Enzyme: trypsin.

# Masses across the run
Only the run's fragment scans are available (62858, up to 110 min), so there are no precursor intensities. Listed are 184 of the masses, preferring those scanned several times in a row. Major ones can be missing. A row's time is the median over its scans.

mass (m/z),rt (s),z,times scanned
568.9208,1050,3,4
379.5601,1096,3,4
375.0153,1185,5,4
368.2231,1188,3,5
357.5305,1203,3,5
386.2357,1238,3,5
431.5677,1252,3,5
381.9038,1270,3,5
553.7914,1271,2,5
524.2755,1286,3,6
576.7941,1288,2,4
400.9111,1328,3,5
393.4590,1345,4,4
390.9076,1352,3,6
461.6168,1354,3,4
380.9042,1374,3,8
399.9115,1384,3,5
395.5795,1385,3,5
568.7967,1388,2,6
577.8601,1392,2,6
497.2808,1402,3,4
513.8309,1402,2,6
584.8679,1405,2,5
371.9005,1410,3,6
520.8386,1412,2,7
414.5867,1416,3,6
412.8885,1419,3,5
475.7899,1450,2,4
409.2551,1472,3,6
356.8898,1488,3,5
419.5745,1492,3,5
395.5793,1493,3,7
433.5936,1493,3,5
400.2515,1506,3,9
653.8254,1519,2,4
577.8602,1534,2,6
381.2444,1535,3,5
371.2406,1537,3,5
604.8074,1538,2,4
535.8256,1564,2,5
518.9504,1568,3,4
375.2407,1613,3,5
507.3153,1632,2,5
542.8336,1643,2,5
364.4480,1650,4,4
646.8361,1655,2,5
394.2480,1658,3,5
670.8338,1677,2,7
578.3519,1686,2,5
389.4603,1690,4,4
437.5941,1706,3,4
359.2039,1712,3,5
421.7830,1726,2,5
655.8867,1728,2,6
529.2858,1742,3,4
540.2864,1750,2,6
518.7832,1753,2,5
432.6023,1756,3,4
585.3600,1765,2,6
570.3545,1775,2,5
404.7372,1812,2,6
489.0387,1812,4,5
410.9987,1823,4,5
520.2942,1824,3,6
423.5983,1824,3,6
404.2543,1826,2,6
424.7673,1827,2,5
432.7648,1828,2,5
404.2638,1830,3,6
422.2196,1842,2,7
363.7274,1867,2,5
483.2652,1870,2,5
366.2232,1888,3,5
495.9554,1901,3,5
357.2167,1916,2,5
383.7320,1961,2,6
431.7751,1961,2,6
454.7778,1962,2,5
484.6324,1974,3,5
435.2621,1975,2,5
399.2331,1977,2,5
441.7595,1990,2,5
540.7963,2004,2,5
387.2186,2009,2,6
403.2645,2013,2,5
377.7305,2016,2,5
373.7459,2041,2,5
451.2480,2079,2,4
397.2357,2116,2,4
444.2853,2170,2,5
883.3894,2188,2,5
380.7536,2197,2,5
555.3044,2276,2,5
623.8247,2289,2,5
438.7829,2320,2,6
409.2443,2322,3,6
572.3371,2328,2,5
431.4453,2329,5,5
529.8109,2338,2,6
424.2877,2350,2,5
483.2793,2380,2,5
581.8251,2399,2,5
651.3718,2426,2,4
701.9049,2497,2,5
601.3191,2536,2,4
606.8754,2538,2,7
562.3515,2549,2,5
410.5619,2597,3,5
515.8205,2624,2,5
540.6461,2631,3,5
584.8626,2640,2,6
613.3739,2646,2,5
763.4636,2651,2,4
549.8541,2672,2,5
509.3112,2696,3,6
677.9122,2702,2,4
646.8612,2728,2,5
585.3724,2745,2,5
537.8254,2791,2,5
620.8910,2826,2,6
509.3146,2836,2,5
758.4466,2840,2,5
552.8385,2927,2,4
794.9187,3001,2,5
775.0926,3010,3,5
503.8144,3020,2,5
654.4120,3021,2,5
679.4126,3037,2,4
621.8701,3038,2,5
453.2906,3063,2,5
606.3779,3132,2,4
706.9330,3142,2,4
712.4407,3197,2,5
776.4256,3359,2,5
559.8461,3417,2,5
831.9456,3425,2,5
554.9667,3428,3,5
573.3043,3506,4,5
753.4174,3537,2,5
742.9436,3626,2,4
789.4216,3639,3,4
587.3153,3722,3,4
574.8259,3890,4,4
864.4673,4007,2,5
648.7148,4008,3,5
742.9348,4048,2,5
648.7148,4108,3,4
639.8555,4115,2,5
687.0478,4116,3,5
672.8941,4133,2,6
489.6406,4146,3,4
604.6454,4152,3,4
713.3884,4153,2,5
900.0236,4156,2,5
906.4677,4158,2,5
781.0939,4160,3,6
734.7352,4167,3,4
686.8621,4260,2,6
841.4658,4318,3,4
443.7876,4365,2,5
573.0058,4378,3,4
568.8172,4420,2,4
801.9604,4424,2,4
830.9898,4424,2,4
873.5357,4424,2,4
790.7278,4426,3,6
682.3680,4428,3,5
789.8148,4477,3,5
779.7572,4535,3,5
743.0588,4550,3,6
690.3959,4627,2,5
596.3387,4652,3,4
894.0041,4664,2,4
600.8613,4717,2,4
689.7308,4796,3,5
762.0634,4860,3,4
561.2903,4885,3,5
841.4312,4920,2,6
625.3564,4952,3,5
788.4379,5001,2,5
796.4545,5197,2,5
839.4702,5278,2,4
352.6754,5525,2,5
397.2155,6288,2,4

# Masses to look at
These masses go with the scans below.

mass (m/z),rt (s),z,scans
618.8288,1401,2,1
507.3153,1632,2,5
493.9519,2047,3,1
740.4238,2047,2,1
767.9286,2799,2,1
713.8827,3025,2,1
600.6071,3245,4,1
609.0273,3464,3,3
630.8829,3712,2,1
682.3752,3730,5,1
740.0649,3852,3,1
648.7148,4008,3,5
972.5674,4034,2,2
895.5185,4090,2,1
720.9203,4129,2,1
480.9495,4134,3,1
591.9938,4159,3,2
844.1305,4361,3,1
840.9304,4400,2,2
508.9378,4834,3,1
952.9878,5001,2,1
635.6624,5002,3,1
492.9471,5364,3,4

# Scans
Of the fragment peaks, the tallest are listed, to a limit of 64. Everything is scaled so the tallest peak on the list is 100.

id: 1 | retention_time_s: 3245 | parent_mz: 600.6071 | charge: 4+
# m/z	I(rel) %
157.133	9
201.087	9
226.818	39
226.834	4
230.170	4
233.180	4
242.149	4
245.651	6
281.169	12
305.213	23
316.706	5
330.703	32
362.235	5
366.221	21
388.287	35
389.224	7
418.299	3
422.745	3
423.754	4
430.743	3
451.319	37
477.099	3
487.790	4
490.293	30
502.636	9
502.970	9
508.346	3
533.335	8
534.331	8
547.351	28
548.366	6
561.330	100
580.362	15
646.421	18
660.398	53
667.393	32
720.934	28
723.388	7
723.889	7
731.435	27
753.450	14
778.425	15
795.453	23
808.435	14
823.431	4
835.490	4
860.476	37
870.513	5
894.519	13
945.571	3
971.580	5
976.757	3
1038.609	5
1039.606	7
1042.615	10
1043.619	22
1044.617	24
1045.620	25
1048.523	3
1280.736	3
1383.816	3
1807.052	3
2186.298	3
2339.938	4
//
Fragment annotation:
- y1, 451.319
- y2, 580.362
- y3, 667.393
- y4, 795.453
- y5, 894.519
- y7^2, 720.934
- y10^2, 870.513
- b1, 362.235
- b2, 490.293
- b3, 561.330
- b4, 660.398
- b5, 731.435
- b6, 860.476
- b9^2, 753.450
- y4-17, 778.425
- y4-18^2, 389.224
- a3, 533.335
- internal AE, 201.087
- internal AVA, 242.149
- internal NK[TMTpro], 547.351
- internal VNK[TMTpro], 646.421
- cleaved tag, 305.213
Possible peptides:
1. [TMTpro]-GQAVAEVNK[TMTpro]VQSEK[TMTpro] (0.99)

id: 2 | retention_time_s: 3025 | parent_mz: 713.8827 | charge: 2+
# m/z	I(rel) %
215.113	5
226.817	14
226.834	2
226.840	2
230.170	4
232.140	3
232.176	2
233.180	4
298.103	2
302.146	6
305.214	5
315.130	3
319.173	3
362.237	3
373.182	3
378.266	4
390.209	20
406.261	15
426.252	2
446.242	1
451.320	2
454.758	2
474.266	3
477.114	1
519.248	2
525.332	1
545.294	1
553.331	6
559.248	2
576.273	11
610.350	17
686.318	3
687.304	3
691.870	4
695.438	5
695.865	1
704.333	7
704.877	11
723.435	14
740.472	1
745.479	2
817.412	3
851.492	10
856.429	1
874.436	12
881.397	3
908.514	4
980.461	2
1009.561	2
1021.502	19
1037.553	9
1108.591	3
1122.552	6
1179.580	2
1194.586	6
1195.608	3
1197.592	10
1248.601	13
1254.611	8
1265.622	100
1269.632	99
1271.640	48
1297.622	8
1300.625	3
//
Fragment annotation:
- y2, 232.140
- y3, 319.173
- y4, 390.209
- y5, 519.248
- y6, 576.273
- y7, 704.333
- y8, 817.412
- y9, 874.436
- y10, 1021.502
- b1, 406.261
- b2, 553.331
- b3, 610.350
- b4, 723.435
- b5, 851.492
- b6, 908.514
- b7, 1037.553
- b8, 1108.591
- y2-17, 215.113
- y3-17, 302.146
- y4-17, 373.182
- y6-17, 559.248
- y7-18, 686.318
- y7-17, 687.304
- y9-18, 856.429
- a1, 378.266
- a2, 525.332
- a4, 695.438
- a7, 1009.561
- p-18^2, 704.877
- internal QGE, 315.130
- internal FGIQ, 446.242
- cleaved tag, 305.214
Possible peptides:
1. [TMTpro]-TFGIQGEASGR (0.99)

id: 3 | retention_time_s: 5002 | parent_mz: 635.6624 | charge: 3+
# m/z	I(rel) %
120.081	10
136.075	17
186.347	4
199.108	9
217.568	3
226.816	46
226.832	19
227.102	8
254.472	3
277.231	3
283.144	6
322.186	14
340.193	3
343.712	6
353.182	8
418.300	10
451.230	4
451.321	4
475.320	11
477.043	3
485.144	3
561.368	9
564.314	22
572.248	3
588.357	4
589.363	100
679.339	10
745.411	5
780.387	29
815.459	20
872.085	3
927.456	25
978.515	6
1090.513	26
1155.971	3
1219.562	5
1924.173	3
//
Fragment annotation:
- y2, 322.186
- y3, 451.230
- y4, 564.314
- y5, 679.339
- y6, 780.387
- y7, 927.456
- y8, 1090.513
- y9, 1219.562
- b1, 418.300
- b2, 475.320
- b3, 589.363
- b5, 815.459
- b6, 978.515
- a3, 561.368
- internal PE-28, 199.108
- internal PE, 227.102
- imm(F), 120.081
- imm(Y), 136.075
Possible peptides:
1. [TMTpro]-IGNPEYFTDIEFR (0.99)

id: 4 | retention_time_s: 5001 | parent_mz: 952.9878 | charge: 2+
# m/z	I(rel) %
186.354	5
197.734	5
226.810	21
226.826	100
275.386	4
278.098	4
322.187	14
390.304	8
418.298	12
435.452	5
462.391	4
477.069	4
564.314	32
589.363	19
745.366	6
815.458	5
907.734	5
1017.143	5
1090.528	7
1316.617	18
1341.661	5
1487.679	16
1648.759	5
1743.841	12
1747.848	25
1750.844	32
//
The same neutral mass as scan 3, at another charge and at about the same time. The peaks in common include that scan's b1, b3, b5, y2, y4 and y8.
Fragment annotation:
- y2, 322.187
- y4, 564.314
- y8, 1090.528
- y10, 1316.617
- y12, 1487.679
- b1, 418.298
- b3, 589.363
- b5, 815.458
- b9, 1341.661
- a1, 390.304
Possible peptides:
1. [TMTpro]-IGNPEYFTDIEFR (0.90)

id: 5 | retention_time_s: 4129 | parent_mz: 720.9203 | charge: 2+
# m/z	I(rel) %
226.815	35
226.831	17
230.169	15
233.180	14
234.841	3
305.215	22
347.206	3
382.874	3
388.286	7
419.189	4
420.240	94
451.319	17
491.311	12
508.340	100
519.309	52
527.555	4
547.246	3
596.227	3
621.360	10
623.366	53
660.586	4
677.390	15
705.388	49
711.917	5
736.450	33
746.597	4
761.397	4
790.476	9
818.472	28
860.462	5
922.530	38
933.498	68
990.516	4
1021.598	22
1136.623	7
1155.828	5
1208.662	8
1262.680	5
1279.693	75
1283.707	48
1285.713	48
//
Fragment annotation:
- y1, 451.319
- y2, 508.340
- y3, 623.366
- y4, 736.450
- y5, 922.530
- y6, 1021.598
- b1, 420.240
- b2, 519.309
- b3, 705.388
- b4, 818.472
- b5, 933.498
- b6, 990.516
- a2, 491.311
- a3, 677.390
- a4, 790.476
- p-18^2, 711.917
- cleaved tag, 305.215
Possible peptides:
1. [TMTpro]-DVWLDGK[TMTpro] (0.99)

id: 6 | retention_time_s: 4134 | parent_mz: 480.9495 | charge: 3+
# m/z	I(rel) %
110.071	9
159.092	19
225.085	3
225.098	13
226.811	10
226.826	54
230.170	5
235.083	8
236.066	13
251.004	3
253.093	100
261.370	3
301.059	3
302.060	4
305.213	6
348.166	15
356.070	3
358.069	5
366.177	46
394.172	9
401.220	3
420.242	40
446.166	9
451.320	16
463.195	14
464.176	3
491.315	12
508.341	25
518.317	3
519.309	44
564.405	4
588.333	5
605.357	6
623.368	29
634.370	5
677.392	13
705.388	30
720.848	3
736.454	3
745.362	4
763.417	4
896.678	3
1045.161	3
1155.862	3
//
Same neutral mass as scan 5, in a different charge state and at about the same time. Recurring here: scan 5's b1, b2, b3, y1, y2, y3 and y4.
Fragment annotation:
- y1, 451.320
- y2, 508.341
- y3, 623.368
- y4, 736.454
- b1, 420.242
- b2, 519.309
- b3, 705.388
- y3-18, 605.357
- a2, 491.315
- a3, 677.392
- imm(W), 159.092
- cleaved tag, 305.213
Possible peptides:
1. [TMTpro]-DVWLDGK[TMTpro] (0.99)

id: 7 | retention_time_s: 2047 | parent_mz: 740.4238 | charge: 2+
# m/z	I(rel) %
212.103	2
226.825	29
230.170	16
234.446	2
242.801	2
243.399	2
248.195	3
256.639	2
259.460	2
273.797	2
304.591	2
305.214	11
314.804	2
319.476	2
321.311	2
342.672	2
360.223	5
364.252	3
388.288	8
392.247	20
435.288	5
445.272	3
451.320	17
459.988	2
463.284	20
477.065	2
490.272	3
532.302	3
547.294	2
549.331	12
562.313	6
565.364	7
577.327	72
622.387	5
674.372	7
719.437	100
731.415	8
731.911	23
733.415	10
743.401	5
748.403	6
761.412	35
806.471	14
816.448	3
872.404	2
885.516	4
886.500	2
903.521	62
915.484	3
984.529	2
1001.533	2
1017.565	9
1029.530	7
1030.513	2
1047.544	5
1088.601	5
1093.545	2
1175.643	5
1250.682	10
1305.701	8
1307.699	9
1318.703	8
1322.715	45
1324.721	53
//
Fragment annotation:
- y1, 451.320
- y2, 565.364
- y3, 622.387
- y4, 719.437
- y4^2, 360.223
- y5, 806.471
- y6, 903.521
- y7, 1017.565
- y8, 1088.601
- b1, 392.247
- b2, 463.284
- b3, 577.327
- b5, 761.412
- b7, 915.484
- b8, 1029.530
- y6-18, 885.516
- y6-17, 886.500
- b2-18, 445.272
- b5-18, 743.401
- a1, 364.252
- a2, 435.288
- a3, 549.331
- a5, 733.415
- a8, 1001.533
- p-18^2, 731.415
- p-17^2, 731.911
- internal NP, 212.103
- cleaved tag, 305.214
Possible peptides:
1. [TMTpro]-SANPSPGNK[TMTpro] (0.99)

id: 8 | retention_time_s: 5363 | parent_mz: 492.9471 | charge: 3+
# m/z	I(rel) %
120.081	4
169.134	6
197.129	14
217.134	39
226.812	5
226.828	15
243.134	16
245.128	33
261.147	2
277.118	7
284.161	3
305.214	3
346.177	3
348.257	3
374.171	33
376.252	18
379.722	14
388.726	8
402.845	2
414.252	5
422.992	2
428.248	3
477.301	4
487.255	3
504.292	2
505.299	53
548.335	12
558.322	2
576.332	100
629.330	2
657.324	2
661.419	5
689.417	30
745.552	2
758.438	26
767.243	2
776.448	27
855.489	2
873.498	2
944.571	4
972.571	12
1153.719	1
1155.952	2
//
Fragment annotation:
- y2, 261.147
- b1, 376.252
- b2, 505.299
- b3, 576.332
- b4, 689.417
- b5, 776.448
- b6, 873.498
- b7, 972.571
- y2-18, 243.134
- y4-18, 487.255
- b3-18, 558.322
- b5-18, 758.438
- b6-18, 855.489
- a1, 348.257
- a2, 477.301
- a3, 548.335
- a4, 661.419
- a7, 944.571
- internal PV-28, 169.134
- internal PV, 197.129
- internal PF-28, 217.134
- internal PF, 245.128
- internal FE, 277.118
- internal SPV, 284.161
- internal PFE, 374.171
- imm(F), 120.081
- cleaved tag, 305.214
Possible peptides:
1. [TMTpro]-AEAISPVPFEI (0.99)

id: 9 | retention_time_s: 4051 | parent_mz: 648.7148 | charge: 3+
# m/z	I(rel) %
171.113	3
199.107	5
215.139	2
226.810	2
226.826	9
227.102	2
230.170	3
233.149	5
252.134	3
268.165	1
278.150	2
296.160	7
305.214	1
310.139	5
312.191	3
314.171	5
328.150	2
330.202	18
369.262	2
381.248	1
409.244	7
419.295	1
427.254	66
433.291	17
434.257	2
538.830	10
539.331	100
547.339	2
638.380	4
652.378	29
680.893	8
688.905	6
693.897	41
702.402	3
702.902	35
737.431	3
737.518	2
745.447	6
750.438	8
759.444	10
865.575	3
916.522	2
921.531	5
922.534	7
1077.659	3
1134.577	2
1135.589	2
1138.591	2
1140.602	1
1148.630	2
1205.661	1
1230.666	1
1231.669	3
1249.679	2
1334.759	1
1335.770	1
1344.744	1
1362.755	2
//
Fragment annotation:
- y2, 233.149
- y3, 330.202
- y4, 427.254
- b1, 737.518
- b1^2, 369.262
- b2, 865.575
- b2^2, 433.291
- b4, 1077.659
- b4^2, 539.331
- b6^2, 652.378
- b7^2, 702.902
- b8^2, 759.444
- y2-18, 215.139
- y3-18, 312.191
- y4-18, 409.244
- b7-18^2, 693.897
- b8-18^2, 750.438
- internal PT-28, 171.113
- internal PT, 199.107
- internal PE, 227.102
- internal PPT-18, 278.150
- internal PPT, 296.160
- internal PDP, 310.139
- internal PET, 328.150
- cleaved tag, 305.214
Possible peptides:
1. [TMTpro]-K[TMTpro]QPDPETLPPTL (0.99)

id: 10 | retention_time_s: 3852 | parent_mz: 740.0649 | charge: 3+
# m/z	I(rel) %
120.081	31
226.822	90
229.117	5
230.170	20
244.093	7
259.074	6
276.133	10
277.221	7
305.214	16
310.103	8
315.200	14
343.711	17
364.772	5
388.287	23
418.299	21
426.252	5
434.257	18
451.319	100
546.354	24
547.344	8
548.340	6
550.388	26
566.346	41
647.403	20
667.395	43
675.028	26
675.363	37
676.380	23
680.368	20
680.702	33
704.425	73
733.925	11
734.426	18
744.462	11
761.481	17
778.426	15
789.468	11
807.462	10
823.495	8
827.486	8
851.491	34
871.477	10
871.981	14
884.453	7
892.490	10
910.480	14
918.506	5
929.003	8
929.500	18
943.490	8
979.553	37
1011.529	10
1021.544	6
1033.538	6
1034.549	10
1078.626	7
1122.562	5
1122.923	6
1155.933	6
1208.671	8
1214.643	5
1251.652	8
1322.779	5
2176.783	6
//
Fragment annotation:
- y1, 451.319
- y2, 566.346
- y3, 667.395
- y5, 910.480
- y6, 1011.529
- b1, 418.299
- b2, 546.354
- b3, 647.403
- b4, 704.425
- b5, 851.491
- b6, 979.553
- b7, 1078.626
- y2-18, 548.340
- y4-17, 778.426
- y7-18, 1122.562
- a5, 823.495
- internal VE, 229.117
- internal DQ, 244.093
- internal FQ, 276.133
- imm(F), 120.081
- cleaved tag, 305.214
Possible peptides:
1. [TMTpro]-LQTGFQVETDQTDK[TMTpro] (0.99)

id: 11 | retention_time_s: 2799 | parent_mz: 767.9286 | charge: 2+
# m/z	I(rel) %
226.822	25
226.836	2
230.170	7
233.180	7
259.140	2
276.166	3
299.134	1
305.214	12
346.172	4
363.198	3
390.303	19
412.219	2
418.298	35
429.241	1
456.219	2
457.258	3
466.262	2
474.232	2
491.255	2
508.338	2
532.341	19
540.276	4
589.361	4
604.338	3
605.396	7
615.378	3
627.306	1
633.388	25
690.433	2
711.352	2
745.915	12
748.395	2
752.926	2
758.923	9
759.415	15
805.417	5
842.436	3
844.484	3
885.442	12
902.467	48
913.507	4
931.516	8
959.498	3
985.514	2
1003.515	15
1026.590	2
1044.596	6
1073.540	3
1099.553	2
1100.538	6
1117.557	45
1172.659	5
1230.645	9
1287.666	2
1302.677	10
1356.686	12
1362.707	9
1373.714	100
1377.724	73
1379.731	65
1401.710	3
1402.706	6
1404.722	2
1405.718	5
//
Fragment annotation:
- y2, 276.166
- y3, 363.198
- y4, 491.255
- y5, 604.338
- y7, 748.395
- y8, 805.417
- y9, 902.467
- y10, 1003.515
- y11, 1117.557
- b1, 418.298
- b2, 532.341
- b3, 633.388
- b6, 844.484
- b7, 931.516
- b8, 1044.596
- b9, 1172.659
- y2-17, 259.140
- y3-17, 346.172
- y4-17, 474.232
- y9-17, 885.442
- y10-18, 985.514
- y11-18, 1099.553
- y11-17, 1100.538
- b3-18, 615.378
- b7-18, 913.507
- b8-18, 1026.590
- a1, 390.303
- a3, 605.396
- p-18^2, 758.923
- p-17^2, 759.415
- internal PGGS, 299.134
- internal PGGSL, 412.219
- internal PGGSLQ, 540.276
- cleaved tag, 305.214
Possible peptides:
1. [TMTpro]-INTPGGSLQSTR (0.99)

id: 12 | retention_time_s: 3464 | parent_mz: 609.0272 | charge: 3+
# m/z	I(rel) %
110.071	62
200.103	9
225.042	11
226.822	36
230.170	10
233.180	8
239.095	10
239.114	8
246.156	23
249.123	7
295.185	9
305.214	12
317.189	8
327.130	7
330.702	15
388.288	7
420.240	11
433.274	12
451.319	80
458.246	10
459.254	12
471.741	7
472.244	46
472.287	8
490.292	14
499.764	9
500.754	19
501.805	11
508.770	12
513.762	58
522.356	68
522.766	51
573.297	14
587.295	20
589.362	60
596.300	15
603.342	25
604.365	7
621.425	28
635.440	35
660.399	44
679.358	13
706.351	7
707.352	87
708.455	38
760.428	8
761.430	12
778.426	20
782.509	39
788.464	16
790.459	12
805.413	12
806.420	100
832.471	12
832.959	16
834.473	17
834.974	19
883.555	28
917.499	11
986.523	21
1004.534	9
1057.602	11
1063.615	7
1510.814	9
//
Fragment annotation:
- y1, 451.319
- y3, 621.425
- y4, 708.455
- b1, 433.274
- b2, 490.292
- b3, 589.362
- b4, 660.399
- b5, 788.464
- b6, 917.499
- b7, 1004.534
- b2-18, 472.287
- b7-18, 986.523
- cleaved tag, 305.214
Possible peptides:
1. [TMTpro]-QGVAQESISGIK[TMTpro] (0.99)

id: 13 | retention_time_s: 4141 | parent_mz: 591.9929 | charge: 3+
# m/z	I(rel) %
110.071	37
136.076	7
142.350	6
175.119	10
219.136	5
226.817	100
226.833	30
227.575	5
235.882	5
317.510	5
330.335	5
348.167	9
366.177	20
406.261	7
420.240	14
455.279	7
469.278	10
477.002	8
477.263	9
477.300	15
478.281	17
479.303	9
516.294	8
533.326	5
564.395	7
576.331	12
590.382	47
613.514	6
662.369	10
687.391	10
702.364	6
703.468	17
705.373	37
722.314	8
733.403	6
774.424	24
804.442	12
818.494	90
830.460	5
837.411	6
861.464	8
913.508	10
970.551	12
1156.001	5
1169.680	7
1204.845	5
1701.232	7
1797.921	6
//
Fragment annotation:
- y1, 175.119
- y4, 516.294
- y5, 702.364
- b1, 420.240
- b2, 533.326
- b3, 662.369
- b4, 733.403
- b5, 861.464
Possible peptides:
1. [TMTpro]-DLEAQPLWVNQR as its M+1 isotope (0.90)
Probable co-eluting peptide: [TMTpro]-DGVEVPVSLVYHR/3 at m/z 592.00, with b2 477.263, b3 576.331, y5 687.391, b4 705.373, y6 774.424, b5 804.442, y8 970.551

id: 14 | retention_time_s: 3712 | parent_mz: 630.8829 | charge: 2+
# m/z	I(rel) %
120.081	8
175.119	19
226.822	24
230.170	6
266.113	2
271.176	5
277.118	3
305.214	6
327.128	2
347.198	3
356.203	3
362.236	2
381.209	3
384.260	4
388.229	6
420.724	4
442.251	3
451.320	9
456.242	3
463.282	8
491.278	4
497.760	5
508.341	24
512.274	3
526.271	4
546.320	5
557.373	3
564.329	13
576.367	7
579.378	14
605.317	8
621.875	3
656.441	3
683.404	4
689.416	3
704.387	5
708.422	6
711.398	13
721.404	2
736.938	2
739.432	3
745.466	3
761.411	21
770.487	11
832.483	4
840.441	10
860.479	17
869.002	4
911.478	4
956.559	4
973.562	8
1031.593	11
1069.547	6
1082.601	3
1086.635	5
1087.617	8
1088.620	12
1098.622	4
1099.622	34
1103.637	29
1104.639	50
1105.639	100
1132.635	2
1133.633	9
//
Fragment annotation:
- y1, 175.119
- y5, 557.373
- y6, 656.441
- y7, 770.487
- b1, 362.236
- b2, 491.278
- b3, 605.317
- b4, 704.387
- b5, 761.411
- b6, 860.479
- b7, 973.562
- b8, 1086.635
- y2-17, 271.176
- y3-17, 384.260
- a2, 463.282
- a6, 832.483
- p-18^2, 621.875
- cleaved tag, 305.214
Possible peptides:
1. [TMTpro]-GENVGVLLR (0.99)

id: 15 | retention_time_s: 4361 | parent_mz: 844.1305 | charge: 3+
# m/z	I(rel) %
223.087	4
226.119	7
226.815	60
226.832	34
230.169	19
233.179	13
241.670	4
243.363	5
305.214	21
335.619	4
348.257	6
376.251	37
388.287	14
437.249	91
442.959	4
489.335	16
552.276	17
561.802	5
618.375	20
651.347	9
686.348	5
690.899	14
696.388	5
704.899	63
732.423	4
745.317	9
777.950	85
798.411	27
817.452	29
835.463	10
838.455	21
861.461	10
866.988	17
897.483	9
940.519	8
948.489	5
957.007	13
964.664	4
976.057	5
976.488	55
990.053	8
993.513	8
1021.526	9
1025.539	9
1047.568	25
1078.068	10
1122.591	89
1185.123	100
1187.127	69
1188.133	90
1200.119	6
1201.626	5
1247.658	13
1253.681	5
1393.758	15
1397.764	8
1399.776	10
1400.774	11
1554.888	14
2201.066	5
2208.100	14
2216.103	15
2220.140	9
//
Fragment annotation:
- y3, 437.249
- y4, 552.276
- y5, 651.347
- y6, 798.411
- y7, 897.483
- y8, 1025.539
- y9, 1122.591
- y9^2, 561.802
- y10, 1554.888
- y10^2, 777.950
- y11^2, 835.463
- y13^2, 957.007
- y14^2, 1021.526
- y15^2, 1078.068
- b1, 376.251
- b2, 489.335
- b3, 618.375
- b4, 732.423
- b5, 861.461
- b6, 976.488
- b7^2, 704.899
- b9^2, 817.452
- b10^2, 866.988
- b11^2, 940.519
- b12^2, 990.053
- b13^2, 1047.568
- y13-17^2, 948.489
- b7-17^2, 696.388
- a1, 348.257
- p-17^3, 838.455
- internal PQ, 226.119
- internal PQVFVD, 686.348
- cleaved tag, 305.214
Possible peptides:
1. [TMTpro]-ALENEDK[TMTpro]PQVFVDYVR (0.99)

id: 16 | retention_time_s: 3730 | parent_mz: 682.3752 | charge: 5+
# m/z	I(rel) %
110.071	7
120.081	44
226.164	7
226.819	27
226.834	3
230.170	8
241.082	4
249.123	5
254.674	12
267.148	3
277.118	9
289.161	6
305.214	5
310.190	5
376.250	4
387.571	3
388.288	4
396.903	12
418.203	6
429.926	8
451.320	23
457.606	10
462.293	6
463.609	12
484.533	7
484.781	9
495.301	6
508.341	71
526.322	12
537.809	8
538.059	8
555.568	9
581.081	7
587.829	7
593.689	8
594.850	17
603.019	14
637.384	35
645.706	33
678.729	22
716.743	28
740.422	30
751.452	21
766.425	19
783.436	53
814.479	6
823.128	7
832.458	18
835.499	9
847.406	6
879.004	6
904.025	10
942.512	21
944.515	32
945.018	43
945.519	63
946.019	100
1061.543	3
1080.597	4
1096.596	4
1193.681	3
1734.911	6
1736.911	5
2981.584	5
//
Fragment annotation:
- y1, 451.320
- y1^2, 226.164
- y2, 508.341
- y2^2, 254.674
- y3, 637.384
- y4, 766.425
- b3^2, 462.293
- b4^2, 526.322
- b5^2, 594.850
- b5^3, 396.903
- b6^3, 429.926
- b7^3, 463.609
- b8^2, 751.452
- b10^2, 835.499
- b11^2, 904.025
- b11^3, 603.019
- b12^3, 645.706
- b13^3, 678.729
- b14^3, 716.743
- b15^3, 740.422
- b16^3, 783.436
- b17^3, 832.458
- y3-18^2, 310.190
- internal EF-28, 249.123
- internal EF, 277.118
- imm(H), 110.071
- imm(F), 120.081
- cleaved tag, 305.214
Possible peptides:
1. [TMTpro]-GK[TMTpro]EQHVTIPAHQVNAEFFEEGK[TMTpro] (0.99)
Probable co-eluting peptide: [TMTpro]-AEAYILTK[TMTpro]EEGGR/3 at m/z 682.39, with y3 289.161, y4 418.203, y7 1080.597, y8 1193.681

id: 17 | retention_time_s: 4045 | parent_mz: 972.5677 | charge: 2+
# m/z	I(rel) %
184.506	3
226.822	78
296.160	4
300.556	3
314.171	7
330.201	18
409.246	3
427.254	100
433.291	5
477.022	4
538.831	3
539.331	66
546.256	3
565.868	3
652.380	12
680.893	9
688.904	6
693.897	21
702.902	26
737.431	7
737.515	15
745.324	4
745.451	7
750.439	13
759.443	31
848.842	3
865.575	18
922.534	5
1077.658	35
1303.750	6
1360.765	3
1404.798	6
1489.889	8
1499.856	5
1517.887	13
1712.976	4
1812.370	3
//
Same neutral mass as scan 9, in a different charge state and at about the same time. Shared peaks include scan 9's b1, b2, b4, b6^2, b7^2, b8^2, y3 and y4.
Fragment annotation:
- y3, 330.201
- y4, 427.254
- b1, 737.515
- b2, 865.575
- b4, 1077.658
- b6, 1303.750
- b6^2, 652.380
- b7, 1404.798
- b7^2, 702.902
- b8, 1517.887
- b8^2, 759.443
- y4-18, 409.246
- b7-18^2, 693.897
- b8-18, 1499.856
- b8-18^2, 750.439
- a8, 1489.889
- internal PPT, 296.160
Possible peptides:
1. [TMTpro]-K[TMTpro]QPDPETLPPTL (0.99)

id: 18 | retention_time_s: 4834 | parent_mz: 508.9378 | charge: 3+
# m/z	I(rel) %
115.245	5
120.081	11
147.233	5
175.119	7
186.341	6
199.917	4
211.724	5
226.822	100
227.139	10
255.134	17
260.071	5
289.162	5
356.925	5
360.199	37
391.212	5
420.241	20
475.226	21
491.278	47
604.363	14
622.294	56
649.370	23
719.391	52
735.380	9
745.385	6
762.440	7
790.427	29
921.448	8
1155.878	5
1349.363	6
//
Fragment annotation:
- y1, 175.119
- y2, 289.162
- y3, 360.199
- y4, 475.226
- y5, 622.294
- y6, 735.380
- y8, 921.448
- b1, 420.241
- b2, 491.278
- b3, 604.363
- b4, 719.391
- b5, 790.427
- imm(F), 120.081
Possible peptides:
1. [TMTpro]-DAIDALFDANR (0.99)

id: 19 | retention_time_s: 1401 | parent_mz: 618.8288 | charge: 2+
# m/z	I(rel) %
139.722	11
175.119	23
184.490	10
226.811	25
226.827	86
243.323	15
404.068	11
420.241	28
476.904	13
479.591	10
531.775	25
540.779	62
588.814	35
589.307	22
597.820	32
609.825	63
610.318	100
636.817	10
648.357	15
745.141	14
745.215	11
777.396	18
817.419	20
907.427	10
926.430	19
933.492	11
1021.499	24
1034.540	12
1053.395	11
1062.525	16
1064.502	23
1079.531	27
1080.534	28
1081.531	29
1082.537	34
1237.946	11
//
Fragment annotation:
- y1, 175.119
- y4, 589.307
- y6, 817.419
- b1, 420.241
- b3, 648.357
- b4, 777.396
- b5, 933.492
- b6^2, 531.775
- p-18^2, 609.825
- p-17^2, 610.318
Possible peptides:
1. [TMTpro]-DVEERER (0.90)

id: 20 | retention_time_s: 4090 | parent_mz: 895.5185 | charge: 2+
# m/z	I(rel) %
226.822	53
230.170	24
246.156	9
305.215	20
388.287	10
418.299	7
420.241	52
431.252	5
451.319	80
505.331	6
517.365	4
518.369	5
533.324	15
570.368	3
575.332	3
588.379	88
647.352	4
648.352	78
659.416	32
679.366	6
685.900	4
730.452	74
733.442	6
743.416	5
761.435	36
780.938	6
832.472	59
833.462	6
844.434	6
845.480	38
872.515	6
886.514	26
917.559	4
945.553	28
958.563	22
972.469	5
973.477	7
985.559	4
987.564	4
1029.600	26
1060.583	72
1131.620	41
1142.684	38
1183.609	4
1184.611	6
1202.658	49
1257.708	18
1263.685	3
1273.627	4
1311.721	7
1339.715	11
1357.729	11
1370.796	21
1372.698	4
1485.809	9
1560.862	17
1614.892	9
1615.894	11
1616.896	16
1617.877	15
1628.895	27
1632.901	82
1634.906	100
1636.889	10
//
Fragment annotation:
- y1, 451.319
- y2, 588.379
- y3, 659.416
- y4, 730.452
- y5, 845.480
- y6, 958.563
- y7, 1029.600
- y8, 1142.684
- y9, 1257.708
- y10, 1370.796
- y10^2, 685.900
- b1, 420.241
- b2, 533.324
- b3, 648.352
- b4, 761.435
- b5, 832.472
- b6, 945.553
- b7, 1060.583
- b8, 1131.620
- b9, 1202.658
- b10, 1339.715
- y2-18, 570.368
- a2, 505.331
- a4, 733.442
- a6, 917.559
- a10, 1311.721
- p-18^2, 886.514
- cleaved tag, 305.215
Possible peptides:
1. [TMTpro]-DIDLALDAAHK[TMTpro] (0.99)

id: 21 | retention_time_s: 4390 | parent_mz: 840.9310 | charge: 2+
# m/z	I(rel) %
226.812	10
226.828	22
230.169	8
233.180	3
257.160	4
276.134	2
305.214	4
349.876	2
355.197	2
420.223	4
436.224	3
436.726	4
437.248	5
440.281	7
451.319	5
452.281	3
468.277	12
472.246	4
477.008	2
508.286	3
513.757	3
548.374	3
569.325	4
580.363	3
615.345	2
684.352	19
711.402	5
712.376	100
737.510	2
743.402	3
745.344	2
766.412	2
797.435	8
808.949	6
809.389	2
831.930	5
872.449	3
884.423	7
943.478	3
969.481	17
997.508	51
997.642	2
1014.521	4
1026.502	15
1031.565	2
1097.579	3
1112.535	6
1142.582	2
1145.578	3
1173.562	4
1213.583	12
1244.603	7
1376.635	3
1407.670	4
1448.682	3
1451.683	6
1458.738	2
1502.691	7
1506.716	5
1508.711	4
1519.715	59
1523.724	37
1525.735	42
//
Fragment annotation:
- y3, 437.248
- y4, 508.286
- y6, 712.376
- y8, 884.423
- y9, 997.508
- y10, 1112.535
- y11, 1213.583
- b1, 468.277
- b2, 569.325
- b3, 684.352
- b4, 797.435
- b6, 969.481
- b7, 1026.502
- b8, 1173.562
- b9, 1244.603
- b10, 1407.670
- y2-17, 257.160
- y3-17, 420.223
- y7-18, 809.389
- a1, 440.281
- a8, 1145.578
- p-18^2, 831.930
- internal GFA, 276.134
- cleaved tag, 305.214
Possible peptides:
1. [TMTpro]-YTDLGDGFAYVR (0.99)
Probable co-eluting peptide: [TMTpro]-FYQEAAQSPVGTVEMEK[TMTpro]/3 at m/z 841.44, with y1 451.319, y2 580.363, b2 615.345, y3 711.402, b3 743.402, b4 872.449, b5 943.478, b6 1014.521, y7 1097.579, b7 1142.582

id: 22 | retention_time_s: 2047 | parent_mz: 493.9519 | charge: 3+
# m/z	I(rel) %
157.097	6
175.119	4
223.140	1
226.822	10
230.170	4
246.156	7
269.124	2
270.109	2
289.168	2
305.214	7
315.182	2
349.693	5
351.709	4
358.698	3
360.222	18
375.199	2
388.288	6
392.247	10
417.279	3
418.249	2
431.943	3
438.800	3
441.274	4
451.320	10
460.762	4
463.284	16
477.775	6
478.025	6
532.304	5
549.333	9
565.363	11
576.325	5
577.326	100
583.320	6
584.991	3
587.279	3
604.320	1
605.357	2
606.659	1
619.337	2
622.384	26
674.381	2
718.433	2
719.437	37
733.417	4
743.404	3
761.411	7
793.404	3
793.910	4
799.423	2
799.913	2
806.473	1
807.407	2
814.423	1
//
Same neutral mass as scan 7, at another charge and at about the same time. Shared peaks include scan 7's b3, b5, y1, y2, y3, y4, y4^2 and y5.
Fragment annotation:
- y1, 451.320
- y2, 565.363
- y3, 622.384
- y4, 719.437
- y4^2, 360.222
- y5, 806.473
- b1, 392.247
- b2, 463.284
- b3, 577.326
- b4, 674.381
- b5, 761.411
- y3-17, 605.357
- y4-17^2, 351.709
- b5-18, 743.404
- a3, 549.333
- a5, 733.417
- internal PGN, 269.124
- cleaved tag, 305.214
Possible peptides:
1. [TMTpro]-SANPSPGNK[TMTpro] (0.99)

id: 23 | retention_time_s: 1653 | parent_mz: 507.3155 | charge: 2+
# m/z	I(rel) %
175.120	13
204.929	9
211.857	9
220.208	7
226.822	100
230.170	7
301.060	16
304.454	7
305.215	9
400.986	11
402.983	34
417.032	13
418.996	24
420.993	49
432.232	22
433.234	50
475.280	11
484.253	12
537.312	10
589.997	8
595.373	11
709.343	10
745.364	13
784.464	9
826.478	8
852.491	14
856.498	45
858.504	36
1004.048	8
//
Fragment annotation: no ion series assigned
Possible peptides: no reliable match

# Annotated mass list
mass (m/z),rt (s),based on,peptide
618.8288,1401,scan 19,[TMTpro]-DVEERER
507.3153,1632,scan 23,no label
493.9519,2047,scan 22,[TMTpro]-SANPSPGNK[TMTpro]
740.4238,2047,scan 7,[TMTpro]-SANPSPGNK[TMTpro]
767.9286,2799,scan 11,[TMTpro]-INTPGGSLQSTR
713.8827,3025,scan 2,[TMTpro]-TFGIQGEASGR
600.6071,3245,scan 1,[TMTpro]-GQAVAEVNK[TMTpro]VQSEK[TMTpro]
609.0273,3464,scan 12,[TMTpro]-QGVAQESISGIK[TMTpro]
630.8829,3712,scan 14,[TMTpro]-GENVGVLLR
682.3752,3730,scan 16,[TMTpro]-GK[TMTpro]EQHVTIPAHQVNAEFFEEGK[TMTpro]
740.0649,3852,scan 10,[TMTpro]-LQTGFQVETDQTDK[TMTpro]
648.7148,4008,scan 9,[TMTpro]-K[TMTpro]QPDPETLPPTL
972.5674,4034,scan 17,[TMTpro]-K[TMTpro]QPDPETLPPTL
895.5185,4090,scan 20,[TMTpro]-DIDLALDAAHK[TMTpro]
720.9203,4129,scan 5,[TMTpro]-DVWLDGK[TMTpro]
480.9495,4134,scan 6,[TMTpro]-DVWLDGK[TMTpro]
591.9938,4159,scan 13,[TMTpro]-DLEAQPLWVNQR as its M+1 isotope
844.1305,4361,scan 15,[TMTpro]-ALENEDK[TMTpro]PQVFVDYVR
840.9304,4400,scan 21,[TMTpro]-YTDLGDGFAYVR
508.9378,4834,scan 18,[TMTpro]-DAIDALFDANR
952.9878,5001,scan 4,[TMTpro]-IGNPEYFTDIEFR
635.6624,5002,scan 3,[TMTpro]-IGNPEYFTDIEFR
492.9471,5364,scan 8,[TMTpro]-AEAISPVPFEI